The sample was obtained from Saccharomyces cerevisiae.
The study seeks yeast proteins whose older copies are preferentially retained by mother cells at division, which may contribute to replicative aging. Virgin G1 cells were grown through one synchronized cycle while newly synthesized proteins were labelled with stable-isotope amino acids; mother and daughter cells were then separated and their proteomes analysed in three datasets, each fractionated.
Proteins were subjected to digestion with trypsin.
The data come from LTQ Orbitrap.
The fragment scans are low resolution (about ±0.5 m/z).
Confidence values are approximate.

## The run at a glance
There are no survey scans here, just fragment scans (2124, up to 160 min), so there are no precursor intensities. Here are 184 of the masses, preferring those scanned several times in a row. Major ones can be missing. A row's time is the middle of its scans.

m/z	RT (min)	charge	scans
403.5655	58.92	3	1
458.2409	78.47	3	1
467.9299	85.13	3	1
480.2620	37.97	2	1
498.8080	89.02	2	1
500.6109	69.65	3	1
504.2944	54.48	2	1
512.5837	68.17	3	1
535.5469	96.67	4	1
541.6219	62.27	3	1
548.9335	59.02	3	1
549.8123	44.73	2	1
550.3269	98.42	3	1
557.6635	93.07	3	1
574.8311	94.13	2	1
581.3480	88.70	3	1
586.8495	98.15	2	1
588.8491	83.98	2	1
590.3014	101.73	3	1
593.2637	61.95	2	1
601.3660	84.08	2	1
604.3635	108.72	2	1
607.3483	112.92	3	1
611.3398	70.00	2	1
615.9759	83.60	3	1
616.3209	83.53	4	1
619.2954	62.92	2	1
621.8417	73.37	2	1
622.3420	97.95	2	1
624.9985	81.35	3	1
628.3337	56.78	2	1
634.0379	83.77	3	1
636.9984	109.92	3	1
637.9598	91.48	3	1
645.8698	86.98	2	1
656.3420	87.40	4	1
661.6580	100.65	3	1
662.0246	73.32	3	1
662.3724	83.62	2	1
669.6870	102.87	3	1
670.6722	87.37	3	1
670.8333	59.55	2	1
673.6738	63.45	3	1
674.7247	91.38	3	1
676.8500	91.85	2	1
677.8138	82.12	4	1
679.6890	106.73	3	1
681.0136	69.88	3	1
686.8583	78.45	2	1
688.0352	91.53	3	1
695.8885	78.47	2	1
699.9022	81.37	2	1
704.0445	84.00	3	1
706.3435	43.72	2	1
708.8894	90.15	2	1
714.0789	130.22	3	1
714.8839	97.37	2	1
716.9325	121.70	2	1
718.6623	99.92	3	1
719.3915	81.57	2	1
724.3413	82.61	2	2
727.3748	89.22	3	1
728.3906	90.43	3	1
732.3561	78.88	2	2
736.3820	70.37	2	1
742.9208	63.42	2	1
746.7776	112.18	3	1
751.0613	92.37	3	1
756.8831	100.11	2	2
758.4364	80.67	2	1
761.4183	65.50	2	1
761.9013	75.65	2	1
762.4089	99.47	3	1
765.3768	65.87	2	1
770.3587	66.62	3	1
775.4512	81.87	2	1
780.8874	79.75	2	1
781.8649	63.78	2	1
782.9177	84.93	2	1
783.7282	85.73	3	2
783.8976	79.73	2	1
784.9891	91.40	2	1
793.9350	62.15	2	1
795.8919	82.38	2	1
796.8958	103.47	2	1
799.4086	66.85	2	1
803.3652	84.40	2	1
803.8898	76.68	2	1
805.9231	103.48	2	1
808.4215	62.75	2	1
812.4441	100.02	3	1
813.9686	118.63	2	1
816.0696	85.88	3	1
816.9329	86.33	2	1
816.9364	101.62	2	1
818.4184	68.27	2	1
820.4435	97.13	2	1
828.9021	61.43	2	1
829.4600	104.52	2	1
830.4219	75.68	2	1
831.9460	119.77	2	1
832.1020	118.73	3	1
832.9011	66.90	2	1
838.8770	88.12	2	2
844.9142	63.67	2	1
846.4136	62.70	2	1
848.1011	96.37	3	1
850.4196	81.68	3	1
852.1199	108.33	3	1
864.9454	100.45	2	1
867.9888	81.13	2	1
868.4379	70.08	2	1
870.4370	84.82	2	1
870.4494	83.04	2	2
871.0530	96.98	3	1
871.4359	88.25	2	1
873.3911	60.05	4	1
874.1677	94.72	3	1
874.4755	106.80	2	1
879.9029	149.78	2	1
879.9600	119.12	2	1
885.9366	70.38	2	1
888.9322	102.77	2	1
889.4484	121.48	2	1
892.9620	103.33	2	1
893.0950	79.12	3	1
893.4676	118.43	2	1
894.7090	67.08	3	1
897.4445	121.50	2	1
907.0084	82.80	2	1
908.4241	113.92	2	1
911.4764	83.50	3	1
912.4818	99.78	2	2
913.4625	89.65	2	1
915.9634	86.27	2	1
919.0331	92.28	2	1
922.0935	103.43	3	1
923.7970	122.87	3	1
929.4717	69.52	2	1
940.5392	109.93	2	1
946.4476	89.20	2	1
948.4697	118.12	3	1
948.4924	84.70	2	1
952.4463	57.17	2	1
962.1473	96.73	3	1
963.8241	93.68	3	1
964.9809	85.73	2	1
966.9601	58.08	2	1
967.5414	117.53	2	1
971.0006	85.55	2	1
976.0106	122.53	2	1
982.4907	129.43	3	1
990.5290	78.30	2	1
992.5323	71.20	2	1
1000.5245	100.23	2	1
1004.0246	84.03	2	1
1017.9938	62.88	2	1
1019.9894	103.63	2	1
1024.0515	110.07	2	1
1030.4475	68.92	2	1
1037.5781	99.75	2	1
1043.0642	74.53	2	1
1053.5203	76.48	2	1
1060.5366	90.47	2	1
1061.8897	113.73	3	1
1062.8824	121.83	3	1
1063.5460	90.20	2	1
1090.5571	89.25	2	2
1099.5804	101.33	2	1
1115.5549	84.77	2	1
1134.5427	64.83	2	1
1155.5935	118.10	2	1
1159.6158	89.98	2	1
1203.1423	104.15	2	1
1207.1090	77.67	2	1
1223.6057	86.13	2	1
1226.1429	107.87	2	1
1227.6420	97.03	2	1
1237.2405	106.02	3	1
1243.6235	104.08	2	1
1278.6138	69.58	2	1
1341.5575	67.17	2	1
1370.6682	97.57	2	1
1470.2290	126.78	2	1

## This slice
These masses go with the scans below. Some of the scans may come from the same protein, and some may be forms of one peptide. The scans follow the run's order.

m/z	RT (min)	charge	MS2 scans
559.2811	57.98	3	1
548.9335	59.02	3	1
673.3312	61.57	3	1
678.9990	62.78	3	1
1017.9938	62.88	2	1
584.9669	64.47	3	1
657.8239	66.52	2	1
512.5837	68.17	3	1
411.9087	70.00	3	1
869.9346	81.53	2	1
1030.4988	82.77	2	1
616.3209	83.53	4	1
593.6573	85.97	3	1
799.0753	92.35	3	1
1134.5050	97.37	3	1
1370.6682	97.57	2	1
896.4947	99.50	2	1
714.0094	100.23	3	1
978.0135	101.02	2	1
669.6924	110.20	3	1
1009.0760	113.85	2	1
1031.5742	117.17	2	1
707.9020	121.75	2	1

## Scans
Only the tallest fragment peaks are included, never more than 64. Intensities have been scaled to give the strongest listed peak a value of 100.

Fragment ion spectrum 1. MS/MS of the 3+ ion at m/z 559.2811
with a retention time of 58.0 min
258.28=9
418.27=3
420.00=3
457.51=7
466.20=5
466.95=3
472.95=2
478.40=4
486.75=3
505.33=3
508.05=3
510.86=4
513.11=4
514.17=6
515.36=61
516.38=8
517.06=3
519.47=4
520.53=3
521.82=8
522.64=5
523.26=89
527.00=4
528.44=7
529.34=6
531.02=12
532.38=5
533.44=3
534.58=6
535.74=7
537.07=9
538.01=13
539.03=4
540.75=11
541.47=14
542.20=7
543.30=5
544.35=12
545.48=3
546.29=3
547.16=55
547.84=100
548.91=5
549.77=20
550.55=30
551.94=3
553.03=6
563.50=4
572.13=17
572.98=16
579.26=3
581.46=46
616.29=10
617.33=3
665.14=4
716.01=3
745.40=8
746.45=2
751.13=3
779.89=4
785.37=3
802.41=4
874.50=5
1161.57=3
Call: QKFDSPVEETPATAR (prob. 0.99)
Fragment ions: y5++ 258.28; y4 418.27; b8++ 466.20; y5 515.36; y5 isotope 516.38; b9++ 531.02; y10++ 535.74; b10-H2O++ 572.13; y11++ 579.26; b10++ 581.46; y6 616.29; y6 isotope 617.33; b13++ 716.01; y7 745.40; y7 isotope 746.45; b7 802.41; y8 874.50; b10 1161.57

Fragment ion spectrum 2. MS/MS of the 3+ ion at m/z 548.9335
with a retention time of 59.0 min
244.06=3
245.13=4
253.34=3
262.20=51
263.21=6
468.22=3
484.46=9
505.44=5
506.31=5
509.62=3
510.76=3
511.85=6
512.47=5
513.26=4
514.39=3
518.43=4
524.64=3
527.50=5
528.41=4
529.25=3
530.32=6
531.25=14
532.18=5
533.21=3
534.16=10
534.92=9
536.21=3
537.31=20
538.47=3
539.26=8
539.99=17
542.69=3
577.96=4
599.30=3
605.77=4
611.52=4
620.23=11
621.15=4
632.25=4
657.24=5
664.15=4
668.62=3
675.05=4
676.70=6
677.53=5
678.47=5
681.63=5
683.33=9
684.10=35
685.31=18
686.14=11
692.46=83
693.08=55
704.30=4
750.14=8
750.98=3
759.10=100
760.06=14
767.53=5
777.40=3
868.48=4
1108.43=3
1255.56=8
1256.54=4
Call: KFGTDEVTFDKDSR (prob. 0.99)
Fragment ions: y2-NH3 245.13; y2 262.20; y8++ 484.46; y4 505.44; b5-H2O 531.25; y9-H2O++ 539.99; y5 620.23; y5 isotope 621.15; b12-H2O++ 683.33; b12++ 692.46; y13++ 759.10; y6 767.53; b7 777.40; y7 868.48

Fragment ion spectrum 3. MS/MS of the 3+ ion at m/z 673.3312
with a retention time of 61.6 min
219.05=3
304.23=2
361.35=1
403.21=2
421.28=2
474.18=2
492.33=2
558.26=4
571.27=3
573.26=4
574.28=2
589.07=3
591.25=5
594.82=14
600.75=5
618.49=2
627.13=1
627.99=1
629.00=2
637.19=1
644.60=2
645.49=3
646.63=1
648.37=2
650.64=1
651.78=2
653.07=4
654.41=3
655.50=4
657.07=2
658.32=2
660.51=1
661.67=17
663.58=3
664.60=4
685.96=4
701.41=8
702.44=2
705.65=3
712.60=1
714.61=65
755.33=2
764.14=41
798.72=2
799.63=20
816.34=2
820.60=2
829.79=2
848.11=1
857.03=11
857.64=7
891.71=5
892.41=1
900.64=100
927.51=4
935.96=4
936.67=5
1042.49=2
Call: FASDAVGNDTLEHGKDTIK (prob. 0.99)
Fragment ions: b2 219.05; b5 492.33; y10++ 571.27; b6-H2O 573.26; b6-H2O isotope 574.28; b6 591.25; y17-H2O+++ 594.82; y17+++ 600.75; y6 661.67; y12++ 685.96; y13++ 714.61; y14++ 764.14; y15++ 799.63; y16++ 857.03; y17++ 900.64; y18++ 935.96

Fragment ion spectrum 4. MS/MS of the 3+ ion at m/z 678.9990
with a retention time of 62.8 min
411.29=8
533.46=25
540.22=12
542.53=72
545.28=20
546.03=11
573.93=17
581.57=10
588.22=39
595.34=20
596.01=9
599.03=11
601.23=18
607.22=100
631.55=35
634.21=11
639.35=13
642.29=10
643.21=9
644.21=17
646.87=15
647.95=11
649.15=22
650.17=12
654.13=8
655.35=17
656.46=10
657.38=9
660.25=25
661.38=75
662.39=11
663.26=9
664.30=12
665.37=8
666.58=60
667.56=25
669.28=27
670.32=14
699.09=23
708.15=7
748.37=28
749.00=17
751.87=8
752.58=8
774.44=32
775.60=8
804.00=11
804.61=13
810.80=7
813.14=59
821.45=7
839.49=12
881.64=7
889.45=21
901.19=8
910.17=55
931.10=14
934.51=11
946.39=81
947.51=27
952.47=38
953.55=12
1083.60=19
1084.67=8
Call: SEGHEVSILHGDLQTQER (prob. 0.99)
Fragment ions: b5 540.22; y9++ 542.53; b10++ 545.28; b11++ 573.93; y15+++ 588.22; y10++ 599.03; y16+++ 607.22; b12++ 631.55; b6 639.35; y11++ 655.35; y5 661.38; y5 isotope 662.39; y12++ 699.09; y13++ 748.37; b14++ 751.87; y6 774.44; y6 isotope 775.60; y14++ 813.14; b8-H2O 821.45; b8 839.49; y15++ 881.64; y7 889.45; y16++ 910.17; b17++ 931.10; b9-H2O 934.51; y8 946.39; y8 isotope 947.51; b9 952.47; b9 isotope 953.55; y9 1083.60; y9 isotope 1084.67

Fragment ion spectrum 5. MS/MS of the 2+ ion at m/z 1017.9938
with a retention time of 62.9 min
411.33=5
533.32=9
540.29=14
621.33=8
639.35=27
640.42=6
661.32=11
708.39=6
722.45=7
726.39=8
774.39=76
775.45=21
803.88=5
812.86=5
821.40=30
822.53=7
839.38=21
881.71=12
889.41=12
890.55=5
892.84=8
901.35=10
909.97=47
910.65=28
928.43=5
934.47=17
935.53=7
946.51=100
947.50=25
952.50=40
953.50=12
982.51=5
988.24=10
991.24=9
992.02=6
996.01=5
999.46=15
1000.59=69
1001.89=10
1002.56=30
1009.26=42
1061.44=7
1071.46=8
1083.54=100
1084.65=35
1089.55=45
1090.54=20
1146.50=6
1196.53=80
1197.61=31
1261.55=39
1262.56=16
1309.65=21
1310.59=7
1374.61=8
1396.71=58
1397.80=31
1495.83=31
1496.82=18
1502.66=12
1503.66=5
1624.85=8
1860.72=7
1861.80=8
Same neutral mass as scan 4, in a different charge state and at about the same time. The peaks in common include that scan's y5, y6, y7, y8, y9, y14++, y15++ and y16++.
Call: SEGHEVSILHGDLQTQER (prob. 0.99)
Fragment ions: b4 411.33; y4 533.32; b5 540.29; b6-H2O 621.33; b6 639.35; b6 isotope 640.42; y5 661.32; b7-H2O 708.39; b7 726.39; y6 774.39; y6 isotope 775.45; y14-H2O++ 803.88; y14++ 812.86; b8-H2O 821.40; b8-H2O isotope 822.53; b8 839.38; y15++ 881.71; y7 889.41; y7 isotope 890.55; y16++ 909.97; y8-H2O 928.43; b9-H2O 934.47; b9-H2O isotope 935.53; y8 946.51; y8 isotope 947.50; b9 952.50; b9 isotope 953.50; prec-H2O++ 1009.26; a10 1061.44; b10-H2O 1071.46; y9 1083.54; y9 isotope 1084.65; b10 1089.55; b10 isotope 1090.54; b11 1146.50; y10 1196.53; y10 isotope 1197.61; b12 1261.55; b12 isotope 1262.56; y11 1309.65; y11 isotope 1310.59; b13 1374.61; y12 1396.71; y12 isotope 1397.80; y13 1495.83; y13 isotope 1496.82; b14 1502.66; b14 isotope 1503.66; y14 1624.85

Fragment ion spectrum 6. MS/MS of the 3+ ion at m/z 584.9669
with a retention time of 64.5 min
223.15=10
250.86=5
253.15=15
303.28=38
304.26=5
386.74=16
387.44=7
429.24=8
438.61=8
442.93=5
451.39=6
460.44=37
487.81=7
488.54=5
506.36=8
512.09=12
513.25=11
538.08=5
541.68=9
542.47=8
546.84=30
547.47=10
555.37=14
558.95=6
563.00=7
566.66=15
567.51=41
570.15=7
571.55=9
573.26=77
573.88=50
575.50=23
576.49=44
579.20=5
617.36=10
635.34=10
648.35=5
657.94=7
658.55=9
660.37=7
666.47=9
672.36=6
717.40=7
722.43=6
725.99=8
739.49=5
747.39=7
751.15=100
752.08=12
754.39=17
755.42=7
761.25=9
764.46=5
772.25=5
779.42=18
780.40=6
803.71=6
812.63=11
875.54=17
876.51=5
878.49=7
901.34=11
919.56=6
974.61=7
Call: DHGEGGIIVGASLEDKR (prob. 0.99)
Fragment ions: b2 253.15; y2 303.28; y9++ 487.81; b12++ or y4 547.47; b7-H2O 648.35; y13++ 657.94; y5 660.37; b7 666.47; y14++ 722.43; b15++ 725.99; y6 747.39; y15++ 751.15; b8 779.42; b8 isotope 780.40; y8 875.54; y8 isotope 876.51; b9 878.49; y9 974.61

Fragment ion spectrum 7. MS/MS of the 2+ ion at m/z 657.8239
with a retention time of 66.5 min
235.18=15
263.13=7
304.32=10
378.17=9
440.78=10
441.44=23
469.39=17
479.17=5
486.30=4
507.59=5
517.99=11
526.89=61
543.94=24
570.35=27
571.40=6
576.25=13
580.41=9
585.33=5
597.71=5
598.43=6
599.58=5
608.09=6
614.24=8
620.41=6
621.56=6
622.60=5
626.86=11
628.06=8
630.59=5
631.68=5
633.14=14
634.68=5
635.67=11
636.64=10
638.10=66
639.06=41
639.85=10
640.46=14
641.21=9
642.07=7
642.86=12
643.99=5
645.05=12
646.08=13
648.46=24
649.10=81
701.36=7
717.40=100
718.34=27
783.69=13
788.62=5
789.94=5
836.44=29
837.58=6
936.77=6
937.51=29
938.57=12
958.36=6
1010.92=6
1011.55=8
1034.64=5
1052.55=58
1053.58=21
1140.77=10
Call: YVDTLFEHER[+6.0201] (prob. 0.45) or something else (prob. 0.55)
Fragment ions: a2 235.18; b2 263.13; b3 378.17; y7++ 469.39; b4 479.17; y8++ 526.89; y4 576.25; prec-H2O++ 649.10; y6 836.44; y6 isotope 837.58; y7 937.51; y7 isotope 938.57; y8-H2O 1034.64; y8 1052.55; y8 isotope 1053.58

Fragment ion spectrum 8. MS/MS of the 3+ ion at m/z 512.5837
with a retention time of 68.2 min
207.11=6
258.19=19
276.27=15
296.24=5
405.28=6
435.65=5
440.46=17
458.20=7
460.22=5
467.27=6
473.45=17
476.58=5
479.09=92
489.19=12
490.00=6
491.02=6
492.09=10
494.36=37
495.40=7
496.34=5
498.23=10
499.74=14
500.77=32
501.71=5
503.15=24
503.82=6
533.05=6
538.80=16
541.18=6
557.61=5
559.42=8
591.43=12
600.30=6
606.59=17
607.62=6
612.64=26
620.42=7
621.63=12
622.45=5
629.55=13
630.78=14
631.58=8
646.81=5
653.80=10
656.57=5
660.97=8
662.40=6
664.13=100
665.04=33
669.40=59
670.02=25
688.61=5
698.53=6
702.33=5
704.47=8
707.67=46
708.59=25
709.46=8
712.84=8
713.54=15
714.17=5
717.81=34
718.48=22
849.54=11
Call: TPNFVKEEWEEK (prob. 0.99)
Fragment ions: y2-H2O 258.19; y2 276.27; y3 405.28; b4 460.22; b8++ 473.45; y11+++ 479.09; y7++ 489.19; y8++ 538.80; b5 559.42; y4 591.43; y9++ 612.64; b10++ 630.78; y10++ 669.40; y5-H2O 702.33; y11++ 717.81; y6 849.54

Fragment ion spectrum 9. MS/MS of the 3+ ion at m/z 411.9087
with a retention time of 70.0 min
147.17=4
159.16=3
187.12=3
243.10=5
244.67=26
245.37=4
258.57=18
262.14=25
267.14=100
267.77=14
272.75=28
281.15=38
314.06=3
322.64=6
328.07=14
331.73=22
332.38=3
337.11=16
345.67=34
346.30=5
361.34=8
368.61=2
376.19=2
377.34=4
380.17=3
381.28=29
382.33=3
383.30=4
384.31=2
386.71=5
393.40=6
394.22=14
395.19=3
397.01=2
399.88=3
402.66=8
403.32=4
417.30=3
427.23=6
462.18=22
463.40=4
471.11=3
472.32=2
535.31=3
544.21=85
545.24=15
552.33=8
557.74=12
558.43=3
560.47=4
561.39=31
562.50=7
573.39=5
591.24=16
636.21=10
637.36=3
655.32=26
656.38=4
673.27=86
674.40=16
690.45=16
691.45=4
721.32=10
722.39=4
Call: LK[+6.0201]DVVEYLDK[+6.0201] (prob. 0.99)
Fragment ions: b5++ 281.15; y5-H2O++ 328.07; b6++ 345.67; y3 381.28; y3 isotope 382.33; y6++ 386.71; b4 462.18; y4 544.21; y4 isotope 545.24; y5 673.27; y5 isotope 674.40; b6 690.45; b6 isotope 691.45

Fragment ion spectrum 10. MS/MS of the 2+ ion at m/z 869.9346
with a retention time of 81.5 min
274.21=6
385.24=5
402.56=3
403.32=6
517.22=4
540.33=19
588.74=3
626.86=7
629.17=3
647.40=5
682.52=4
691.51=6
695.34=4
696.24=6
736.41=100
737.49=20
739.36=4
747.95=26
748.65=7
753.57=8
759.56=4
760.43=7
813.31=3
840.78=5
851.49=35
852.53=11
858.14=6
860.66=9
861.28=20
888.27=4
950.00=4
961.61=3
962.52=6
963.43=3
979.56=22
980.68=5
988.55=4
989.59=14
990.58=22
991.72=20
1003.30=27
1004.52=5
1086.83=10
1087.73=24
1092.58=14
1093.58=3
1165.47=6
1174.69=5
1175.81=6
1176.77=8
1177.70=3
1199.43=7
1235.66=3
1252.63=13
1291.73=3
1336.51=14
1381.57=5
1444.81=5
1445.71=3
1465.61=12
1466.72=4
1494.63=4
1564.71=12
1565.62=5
Call: IMLEC[+57.0215]LQDPVHEVR (prob. 0.99)
Fragment ions: y2 274.21; y3-H2O 385.24; y3 403.32; y4 540.33; y10++ 626.86; b5-H2O 629.17; b5 647.40; y11++ 691.51; y6 736.41; y6 isotope 737.49; y12++ 747.95; b6 760.43; y13++ 813.31; y7 851.49; y7 isotope 852.53; b7 888.27; y8-H2O 961.61; y8-NH3 962.52; y8-NH3 isotope 963.43; y8 979.56; y8 isotope 980.68; b8 1003.30; y9 1092.58; y9 isotope 1093.58; b10 1199.43; y10-NH3 1235.66; y10 1252.63; b11 1336.51; y11 1381.57; b12 1465.61; b12 isotope 1466.72; y12 1494.63; b13 1564.71; b13 isotope 1565.62

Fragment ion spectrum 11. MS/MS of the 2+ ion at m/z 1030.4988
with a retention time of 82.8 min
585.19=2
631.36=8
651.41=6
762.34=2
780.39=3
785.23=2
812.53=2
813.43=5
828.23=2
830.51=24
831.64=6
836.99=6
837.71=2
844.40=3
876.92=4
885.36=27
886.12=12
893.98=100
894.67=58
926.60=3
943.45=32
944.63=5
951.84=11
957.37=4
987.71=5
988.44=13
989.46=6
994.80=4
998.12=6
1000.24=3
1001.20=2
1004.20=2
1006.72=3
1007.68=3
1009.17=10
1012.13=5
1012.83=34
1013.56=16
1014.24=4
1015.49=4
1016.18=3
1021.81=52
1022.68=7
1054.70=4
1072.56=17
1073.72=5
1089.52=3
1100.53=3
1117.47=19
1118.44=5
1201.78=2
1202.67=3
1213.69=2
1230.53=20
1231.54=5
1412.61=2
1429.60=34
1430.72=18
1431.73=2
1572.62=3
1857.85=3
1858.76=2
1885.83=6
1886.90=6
Call: ASDNSRPMEEIPMNSIIR (prob. 0.99)
Fragment ions: b6 631.36; y7-H2O 812.53; y7-NH3 813.43; y7 830.51; y7 isotope 831.64; y14++ 836.99; y15++ 893.98; y8-NH3 926.60; y8 943.45; y8 isotope 944.63; y16++ 951.84; b9 988.44; b9 isotope 989.46; prec-H2O++ 1021.81; y9-H2O 1054.70; y9 1072.56; y9 isotope 1073.72; a10 1089.52; b10-NH3 1100.53; b10 1117.47; b10 isotope 1118.44; b11 1230.53; b11 isotope 1231.54; y12-NH3 1412.61; y12 1429.60; y12 isotope 1430.72; b14 1572.62; a17 1857.85; b17 1885.83; b17 isotope 1886.90

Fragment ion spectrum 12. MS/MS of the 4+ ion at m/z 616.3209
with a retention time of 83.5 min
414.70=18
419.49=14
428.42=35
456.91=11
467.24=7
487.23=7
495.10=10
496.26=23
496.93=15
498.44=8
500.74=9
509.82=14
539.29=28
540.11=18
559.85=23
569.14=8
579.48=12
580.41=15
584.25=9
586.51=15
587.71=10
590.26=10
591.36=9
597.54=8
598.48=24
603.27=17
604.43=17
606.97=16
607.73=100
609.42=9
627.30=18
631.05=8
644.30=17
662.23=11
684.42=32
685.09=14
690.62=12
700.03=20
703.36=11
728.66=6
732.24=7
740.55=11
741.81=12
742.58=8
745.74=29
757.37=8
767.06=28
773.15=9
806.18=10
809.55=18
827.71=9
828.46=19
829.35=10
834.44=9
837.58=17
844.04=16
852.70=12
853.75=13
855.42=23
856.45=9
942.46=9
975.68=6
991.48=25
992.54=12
Call: EVHLELMKDPISQDSLETIHK (prob. 0.99)
Fragment ions: y4 498.44; y10++ 579.48; b5-H2O 590.26; y5 627.30; y12++ 684.42; b6-H2O 703.36; y6 740.55; y13++ 741.81; y14++ 806.18; b7-H2O 834.44; y8 942.46

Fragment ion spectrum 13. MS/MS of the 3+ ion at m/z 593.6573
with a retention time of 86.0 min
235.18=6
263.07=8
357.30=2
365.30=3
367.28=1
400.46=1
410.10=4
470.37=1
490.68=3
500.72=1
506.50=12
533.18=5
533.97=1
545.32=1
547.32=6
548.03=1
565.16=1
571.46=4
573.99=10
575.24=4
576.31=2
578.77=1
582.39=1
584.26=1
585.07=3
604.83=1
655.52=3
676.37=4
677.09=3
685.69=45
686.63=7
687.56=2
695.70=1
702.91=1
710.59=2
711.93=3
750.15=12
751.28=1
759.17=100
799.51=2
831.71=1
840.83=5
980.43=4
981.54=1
Call: VYFPTDKEIDTIPIK (prob. 0.99)
Fragment ions: a2 235.18; b2 263.07; y3 357.30; b3 410.10; b8++ 490.68; y13+++ 506.50; b9++ 547.32; y5 571.46; b11++ 655.52; y12-H2O++ 676.37; y12++ 685.69; b12++ 711.93; y13-H2O++ 750.15; y13++ 759.17; y14++ 840.83; b8 980.43; b8 isotope 981.54

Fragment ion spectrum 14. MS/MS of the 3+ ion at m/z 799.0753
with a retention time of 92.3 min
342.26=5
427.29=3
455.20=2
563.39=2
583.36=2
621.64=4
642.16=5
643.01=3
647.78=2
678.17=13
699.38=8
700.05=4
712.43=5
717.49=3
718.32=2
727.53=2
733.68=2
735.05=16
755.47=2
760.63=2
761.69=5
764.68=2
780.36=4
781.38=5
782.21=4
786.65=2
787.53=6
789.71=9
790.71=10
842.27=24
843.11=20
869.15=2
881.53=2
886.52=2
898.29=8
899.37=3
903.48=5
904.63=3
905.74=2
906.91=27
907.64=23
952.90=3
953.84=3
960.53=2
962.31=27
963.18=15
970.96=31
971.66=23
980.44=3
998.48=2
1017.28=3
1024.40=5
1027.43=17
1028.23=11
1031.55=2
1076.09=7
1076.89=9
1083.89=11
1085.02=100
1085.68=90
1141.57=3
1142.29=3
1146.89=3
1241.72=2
Call: IIDIQESQANC[+57.0215]SHFFIEPLK[+6.0201] (prob. 0.99)
Fragment ions: b3 342.26; b4 455.20; b5 583.36; y11++ 699.38; b6 712.43; y12++ 735.05; b7-H2O 781.38; y14++ 842.27; y7-H2O 881.53; y15++ 906.91; y16-H2O++ or y16-NH3++ 962.31; y16++ 970.96; b9-H2O 980.44; b9 998.48; y17++ 1027.43; y18++ 1085.02; y19++ 1141.57

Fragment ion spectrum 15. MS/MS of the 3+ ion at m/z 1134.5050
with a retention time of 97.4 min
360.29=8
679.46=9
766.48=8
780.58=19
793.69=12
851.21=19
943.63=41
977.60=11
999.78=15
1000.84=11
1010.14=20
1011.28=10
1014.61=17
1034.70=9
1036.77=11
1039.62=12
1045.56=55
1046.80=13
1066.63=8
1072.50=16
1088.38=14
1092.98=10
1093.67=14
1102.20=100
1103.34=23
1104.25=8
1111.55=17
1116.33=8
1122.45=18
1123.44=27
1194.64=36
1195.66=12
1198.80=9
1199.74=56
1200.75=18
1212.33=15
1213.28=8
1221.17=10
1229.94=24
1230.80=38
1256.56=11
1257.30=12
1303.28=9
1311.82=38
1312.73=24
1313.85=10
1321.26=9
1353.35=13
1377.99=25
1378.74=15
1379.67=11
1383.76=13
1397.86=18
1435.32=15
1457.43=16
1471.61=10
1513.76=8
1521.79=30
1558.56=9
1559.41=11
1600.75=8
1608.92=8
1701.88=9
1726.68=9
Call: SVVSC[+57.0215]DIEC[+57.0215]HFHNDTGC[+57.0215]AIANAYTALEGGAR[+6.0201] (prob. 0.99)
Fragment ions: y7 679.46; y8 780.58; b13++ 793.69; y9 943.63; b17++ 1010.14; y10 1014.61; y20++ 1034.70; y28+++ 1039.62; b18++ 1045.56; b19++ 1102.20; b21++ 1194.64; y12 1199.74; y12 isotope 1200.75; b22-H2O++ 1221.17; y23++ 1256.56; b23++ 1311.82; y24++ 1321.26; b24-H2O++ 1353.35; y25++ 1377.99; y14 1383.76; b25++ 1397.86; y26++ 1435.32; b12 1471.61; y16 1600.75; y17 1701.88

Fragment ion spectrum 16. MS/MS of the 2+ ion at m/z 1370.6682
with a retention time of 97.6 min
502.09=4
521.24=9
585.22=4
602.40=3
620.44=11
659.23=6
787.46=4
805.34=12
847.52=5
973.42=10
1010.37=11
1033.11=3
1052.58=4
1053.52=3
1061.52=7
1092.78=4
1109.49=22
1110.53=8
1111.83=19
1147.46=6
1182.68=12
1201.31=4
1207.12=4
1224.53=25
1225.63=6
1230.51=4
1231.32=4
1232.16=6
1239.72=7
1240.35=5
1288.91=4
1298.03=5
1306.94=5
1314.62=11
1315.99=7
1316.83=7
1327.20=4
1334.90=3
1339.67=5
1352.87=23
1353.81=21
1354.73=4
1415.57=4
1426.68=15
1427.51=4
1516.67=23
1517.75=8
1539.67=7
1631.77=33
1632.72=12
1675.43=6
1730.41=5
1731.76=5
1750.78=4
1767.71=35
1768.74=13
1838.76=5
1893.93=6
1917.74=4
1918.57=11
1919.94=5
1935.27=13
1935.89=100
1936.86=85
Call: YVNAATGKPAPMISDDVYNIVMENK (prob. 0.99)
Fragment ions: b5-NH3 502.09; y4 521.24; y5 or b6 620.44; b7-H2O 659.23; b8-H2O 787.46; b8 805.34; y7 847.52; b10 973.42; y8 1010.37; b11-H2O 1052.58; y9 1109.49; y9 isotope 1110.53; y20++ 1111.83; y22++ 1182.68; y10 1224.53; y10 isotope 1225.63; y23-H2O++ 1230.51; y23++ 1239.72; b13 1314.62; y11 1339.67; y12 1426.68; y12 isotope 1427.51; b15 1516.67; b15 isotope 1517.75; y13 1539.67; b16 1631.77; b16 isotope 1632.72; y15-NH3 1750.78; y15 1767.71; y15 isotope 1768.74; y16 1838.76; b18 1893.93; y17 1935.89; y17 isotope 1936.86

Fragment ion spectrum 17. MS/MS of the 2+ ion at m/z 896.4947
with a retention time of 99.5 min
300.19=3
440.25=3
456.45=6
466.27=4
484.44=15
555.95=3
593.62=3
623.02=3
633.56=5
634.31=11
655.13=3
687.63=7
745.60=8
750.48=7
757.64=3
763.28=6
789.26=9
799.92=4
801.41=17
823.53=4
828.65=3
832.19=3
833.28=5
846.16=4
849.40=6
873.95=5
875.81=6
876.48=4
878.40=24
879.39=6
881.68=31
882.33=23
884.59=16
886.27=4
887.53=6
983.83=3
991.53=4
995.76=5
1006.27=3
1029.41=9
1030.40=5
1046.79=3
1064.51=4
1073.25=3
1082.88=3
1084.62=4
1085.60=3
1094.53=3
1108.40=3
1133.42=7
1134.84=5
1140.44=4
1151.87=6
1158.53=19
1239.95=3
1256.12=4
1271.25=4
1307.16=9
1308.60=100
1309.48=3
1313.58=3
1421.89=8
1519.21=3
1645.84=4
Call: SPSVIPESILEPYNIK[+6.0201] (prob. 0.55) or something else (prob. 0.45)
Fragment ions: a5 456.45; b5-H2O 466.27; b5 484.44; y11++ 655.13; y7 882.33; prec-H2O++ 887.53; y8 995.76; y9 1082.88; y11 1308.60; y11 isotope 1309.48; y12 1421.89

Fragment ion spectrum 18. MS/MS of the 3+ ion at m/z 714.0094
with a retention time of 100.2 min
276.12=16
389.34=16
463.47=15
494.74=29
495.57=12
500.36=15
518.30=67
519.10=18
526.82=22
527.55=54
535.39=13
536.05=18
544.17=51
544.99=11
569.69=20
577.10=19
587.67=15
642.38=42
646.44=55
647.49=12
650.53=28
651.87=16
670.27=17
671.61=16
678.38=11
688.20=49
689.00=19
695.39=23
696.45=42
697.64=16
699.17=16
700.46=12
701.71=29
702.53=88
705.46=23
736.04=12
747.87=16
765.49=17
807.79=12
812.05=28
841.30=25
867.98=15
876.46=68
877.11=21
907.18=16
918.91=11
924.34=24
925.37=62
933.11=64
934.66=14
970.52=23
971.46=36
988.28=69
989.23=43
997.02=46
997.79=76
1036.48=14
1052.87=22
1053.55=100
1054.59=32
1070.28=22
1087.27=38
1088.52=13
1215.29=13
Call: QNYYTGNFVQC[+57.0215]LQEIEK[+6.0201] (prob. 0.99)
Fragment ions: b8++ 494.74; y8++ 527.55; b9-H2O++ 535.39; b9++ 544.17; y9++ 577.10; y10++ 650.53; b5 670.27; b11++ 688.20; y12++ or b12-H2O++ 736.04; y6 765.49; b7 841.30; y14++ 867.98; y7 925.37; b8 988.28; b8 isotope 989.23; y8 1053.55; y8 isotope 1054.59; b9 1087.27; b10 1215.29

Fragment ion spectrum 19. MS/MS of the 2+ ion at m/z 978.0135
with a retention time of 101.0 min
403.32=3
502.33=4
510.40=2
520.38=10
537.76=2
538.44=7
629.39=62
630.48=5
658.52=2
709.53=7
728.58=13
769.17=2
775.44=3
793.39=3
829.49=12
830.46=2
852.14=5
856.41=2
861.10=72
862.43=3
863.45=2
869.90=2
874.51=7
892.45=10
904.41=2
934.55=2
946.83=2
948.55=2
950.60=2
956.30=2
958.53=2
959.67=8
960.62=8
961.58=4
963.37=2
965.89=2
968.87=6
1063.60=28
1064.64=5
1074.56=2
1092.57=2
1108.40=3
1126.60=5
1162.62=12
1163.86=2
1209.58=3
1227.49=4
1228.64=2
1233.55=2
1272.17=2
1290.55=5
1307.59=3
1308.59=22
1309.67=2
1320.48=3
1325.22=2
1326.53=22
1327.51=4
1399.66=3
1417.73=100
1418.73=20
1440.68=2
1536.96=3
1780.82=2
Call: LRHVELDPTTYQVDLR (prob. 0.45) or something else (prob. 0.55)
Fragment ions: y3 403.32; y4 502.33; y6-H2O 775.44; y6 793.39; y9-H2O 1074.56; b10 1162.62; b11-H2O 1307.59; b11-NH3 1308.59; b11-NH3 isotope 1309.67; b15 1780.82

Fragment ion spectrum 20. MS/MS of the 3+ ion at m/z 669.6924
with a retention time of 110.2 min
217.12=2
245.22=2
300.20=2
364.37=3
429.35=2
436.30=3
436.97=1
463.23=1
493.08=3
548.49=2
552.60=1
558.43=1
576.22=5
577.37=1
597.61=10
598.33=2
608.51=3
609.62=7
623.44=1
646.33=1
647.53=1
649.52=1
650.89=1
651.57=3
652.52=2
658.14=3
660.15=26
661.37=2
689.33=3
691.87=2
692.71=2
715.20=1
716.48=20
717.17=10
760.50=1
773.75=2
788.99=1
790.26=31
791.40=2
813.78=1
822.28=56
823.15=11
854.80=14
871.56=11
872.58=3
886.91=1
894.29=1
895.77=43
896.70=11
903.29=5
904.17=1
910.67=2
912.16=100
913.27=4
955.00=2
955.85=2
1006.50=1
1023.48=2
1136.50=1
Call: AIDEFITNLIPVYAEHR[+6.0201] (prob. 0.85) or something else (prob. 0.15)
Fragment ions: b5 576.22; b5 isotope 577.37; y15+++ 608.51; y10++ 609.62; y11++ 660.15; b6 689.33; y12++ 716.48; b7 or y13++ 790.26; y14++ 854.80; y15++ 912.16

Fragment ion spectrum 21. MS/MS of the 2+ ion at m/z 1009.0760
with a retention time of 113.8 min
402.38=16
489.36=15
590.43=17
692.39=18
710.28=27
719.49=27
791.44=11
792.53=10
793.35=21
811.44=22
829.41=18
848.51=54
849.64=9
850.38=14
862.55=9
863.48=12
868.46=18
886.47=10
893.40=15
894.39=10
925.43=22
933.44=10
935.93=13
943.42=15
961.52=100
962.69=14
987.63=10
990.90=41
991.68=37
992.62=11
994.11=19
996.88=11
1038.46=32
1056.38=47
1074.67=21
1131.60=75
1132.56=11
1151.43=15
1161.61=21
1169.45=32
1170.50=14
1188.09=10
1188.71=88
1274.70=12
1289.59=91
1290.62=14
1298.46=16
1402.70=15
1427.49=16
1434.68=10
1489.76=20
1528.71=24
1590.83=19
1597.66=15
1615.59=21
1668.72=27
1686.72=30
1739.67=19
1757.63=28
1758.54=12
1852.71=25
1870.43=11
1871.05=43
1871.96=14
Call: TIVITSITGGIIEETSAAIK (prob. 0.99)
Fragment ions: y4 402.38; y5 489.36; y6 590.43; b7-H2O 710.28; y7 719.49; b8-H2O 811.44; b8 829.41; y8 848.51; y8 isotope 849.64; b9-H2O 868.46; b9 886.47; b10-H2O 925.43; b10 or y9-H2O 943.42; y9 961.52; y9 isotope 962.69; b11-H2O 1038.46; b11 1056.38; y10 1074.67; y11 1131.60; y11 isotope 1132.56; b12 1169.45; b12 isotope 1170.50; y12 1188.71; y13 1289.59; y13 isotope 1290.62; y14 1402.70; y15 1489.76; b15 1528.71; y16 1590.83; b17-H2O 1668.72; b17 1686.72; b19 1871.05; b19 isotope 1871.96

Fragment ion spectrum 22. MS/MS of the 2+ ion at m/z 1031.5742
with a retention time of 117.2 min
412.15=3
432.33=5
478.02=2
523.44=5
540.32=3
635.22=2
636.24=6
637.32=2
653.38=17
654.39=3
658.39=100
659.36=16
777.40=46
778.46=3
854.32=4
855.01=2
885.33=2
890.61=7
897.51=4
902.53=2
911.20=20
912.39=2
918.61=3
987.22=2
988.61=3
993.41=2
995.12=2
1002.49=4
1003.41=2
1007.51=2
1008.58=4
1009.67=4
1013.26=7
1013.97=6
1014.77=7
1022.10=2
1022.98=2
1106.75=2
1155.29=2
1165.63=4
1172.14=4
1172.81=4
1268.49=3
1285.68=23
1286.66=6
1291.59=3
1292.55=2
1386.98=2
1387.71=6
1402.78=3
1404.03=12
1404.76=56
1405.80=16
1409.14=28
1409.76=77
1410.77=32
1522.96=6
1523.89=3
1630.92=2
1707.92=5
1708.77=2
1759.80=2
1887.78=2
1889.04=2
Call: IQIGQIPFQFILPEQER[+6.0201] (prob. 0.98)
Fragment ions: b4 412.15; b5 540.32; b6-NH3 636.24; b6-NH3 isotope 637.32; b6 653.38; b6 isotope 654.39; y6 777.40; y6 isotope 778.46; y7 890.61; b8 897.51; y15++ 911.20; b9-H2O 1007.51; b9-NH3 1008.58; y9 1165.63; b11 1285.68; b11 isotope 1286.66; y11 1409.76; y11 isotope 1410.77; y12 1522.96; y12 isotope 1523.89; y14 1707.92; y14 isotope 1708.77

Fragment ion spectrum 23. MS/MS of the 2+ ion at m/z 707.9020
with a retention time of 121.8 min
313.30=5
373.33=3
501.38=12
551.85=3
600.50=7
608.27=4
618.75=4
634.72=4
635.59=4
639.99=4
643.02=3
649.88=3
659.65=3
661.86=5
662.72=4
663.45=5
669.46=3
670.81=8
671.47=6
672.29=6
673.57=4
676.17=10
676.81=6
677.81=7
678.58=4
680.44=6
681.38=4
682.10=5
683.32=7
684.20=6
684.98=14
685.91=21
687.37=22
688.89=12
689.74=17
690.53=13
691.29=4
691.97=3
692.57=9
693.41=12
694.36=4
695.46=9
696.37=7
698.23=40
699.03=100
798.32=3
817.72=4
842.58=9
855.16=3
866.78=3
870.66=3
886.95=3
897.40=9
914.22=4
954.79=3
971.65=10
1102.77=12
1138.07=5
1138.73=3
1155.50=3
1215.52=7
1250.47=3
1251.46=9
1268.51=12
Call: QAIMEELVQLLK (prob. 0.99)
Fragment ions: b3 313.30; y3 373.33; y4 501.38; y9++ 551.85; y5 600.50; y6-H2O 695.46; prec-H2O++ 699.03; b7-NH3 798.32; y7 842.58; b8-NH3 897.40; y8 971.65; y9 1102.77; b10-NH3 1138.73; b10 1155.50; b11 1268.51

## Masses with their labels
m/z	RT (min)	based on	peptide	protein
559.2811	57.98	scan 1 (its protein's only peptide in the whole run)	QKFDSPVEETPATAR	FIP1 (rests on one peptide)
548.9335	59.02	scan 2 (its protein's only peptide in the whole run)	KFGTDEVTFDKDSR	RRP17 (rests on one peptide)
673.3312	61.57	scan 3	FASDAVGNDTLEHGKDTIK	GDH2
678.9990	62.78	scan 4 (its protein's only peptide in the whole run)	SEGHEVSILHGDLQTQER	DBP5 (rests on one peptide)
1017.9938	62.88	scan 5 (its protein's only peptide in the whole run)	SEGHEVSILHGDLQTQER	DBP5 (rests on one peptide)
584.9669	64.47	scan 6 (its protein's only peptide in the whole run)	DHGEGGIIVGASLEDKR	URA10 (rests on one peptide)
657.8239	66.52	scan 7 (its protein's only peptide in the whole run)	YVDTLFEHER[+6.0201] (only a guess)	FIS1, if the peptide is right (rests on one peptide)
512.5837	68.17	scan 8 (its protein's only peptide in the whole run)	TPNFVKEEWEEK	ACF2 (rests on one peptide)
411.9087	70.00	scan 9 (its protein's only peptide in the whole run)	LK[+6.0201]DVVEYLDK[+6.0201]	RPN8 (rests on one peptide)
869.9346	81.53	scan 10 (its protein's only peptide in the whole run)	IMLEC[+57.0215]LQDPVHEVR	KAP104 (rests on one peptide)
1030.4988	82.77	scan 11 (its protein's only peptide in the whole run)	ASDNSRPMEEIPMNSIIR	VPS29 (rests on one peptide)
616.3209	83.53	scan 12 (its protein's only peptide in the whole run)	EVHLELMKDPISQDSLETIHK	CAT2 (rests on one peptide)
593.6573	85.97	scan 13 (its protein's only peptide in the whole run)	VYFPTDKEIDTIPIK	PHO81 (rests on one peptide)
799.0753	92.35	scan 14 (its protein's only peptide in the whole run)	IIDIQESQANC[+57.0215]SHFFIEPLK[+6.0201]	YVH1 (rests on one peptide)
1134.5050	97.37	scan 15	SVVSC[+57.0215]DIEC[+57.0215]HFHNDTGC[+57.0215]AIANAYTALEGGAR[+6.0201]	LYS20 (or a close relative)
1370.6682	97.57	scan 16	YVNAATGKPAPMISDDVYNIVMENK	RNR1
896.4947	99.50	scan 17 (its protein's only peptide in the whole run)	SPSVIPESILEPYNIK[+6.0201] (uncertain)	MSD1, if the peptide is right (rests on one peptide)
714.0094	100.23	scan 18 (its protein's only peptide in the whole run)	QNYYTGNFVQC[+57.0215]LQEIEK[+6.0201]	SEC28 (rests on one peptide)
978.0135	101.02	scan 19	LRHVELDPTTYQVDLR (only a guess)	-
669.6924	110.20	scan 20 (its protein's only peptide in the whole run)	AIDEFITNLIPVYAEHR[+6.0201]	IOC2 (rests on one peptide)
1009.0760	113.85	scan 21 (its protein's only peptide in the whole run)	TIVITSITGGIIEETSAAIK	RRP43 (rests on one peptide)
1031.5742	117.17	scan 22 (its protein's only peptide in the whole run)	IQIGQIPFQFILPEQER[+6.0201]	FHL1 (rests on one peptide)
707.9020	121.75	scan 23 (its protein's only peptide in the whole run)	QAIMEELVQLLK	CTF18 (rests on one peptide)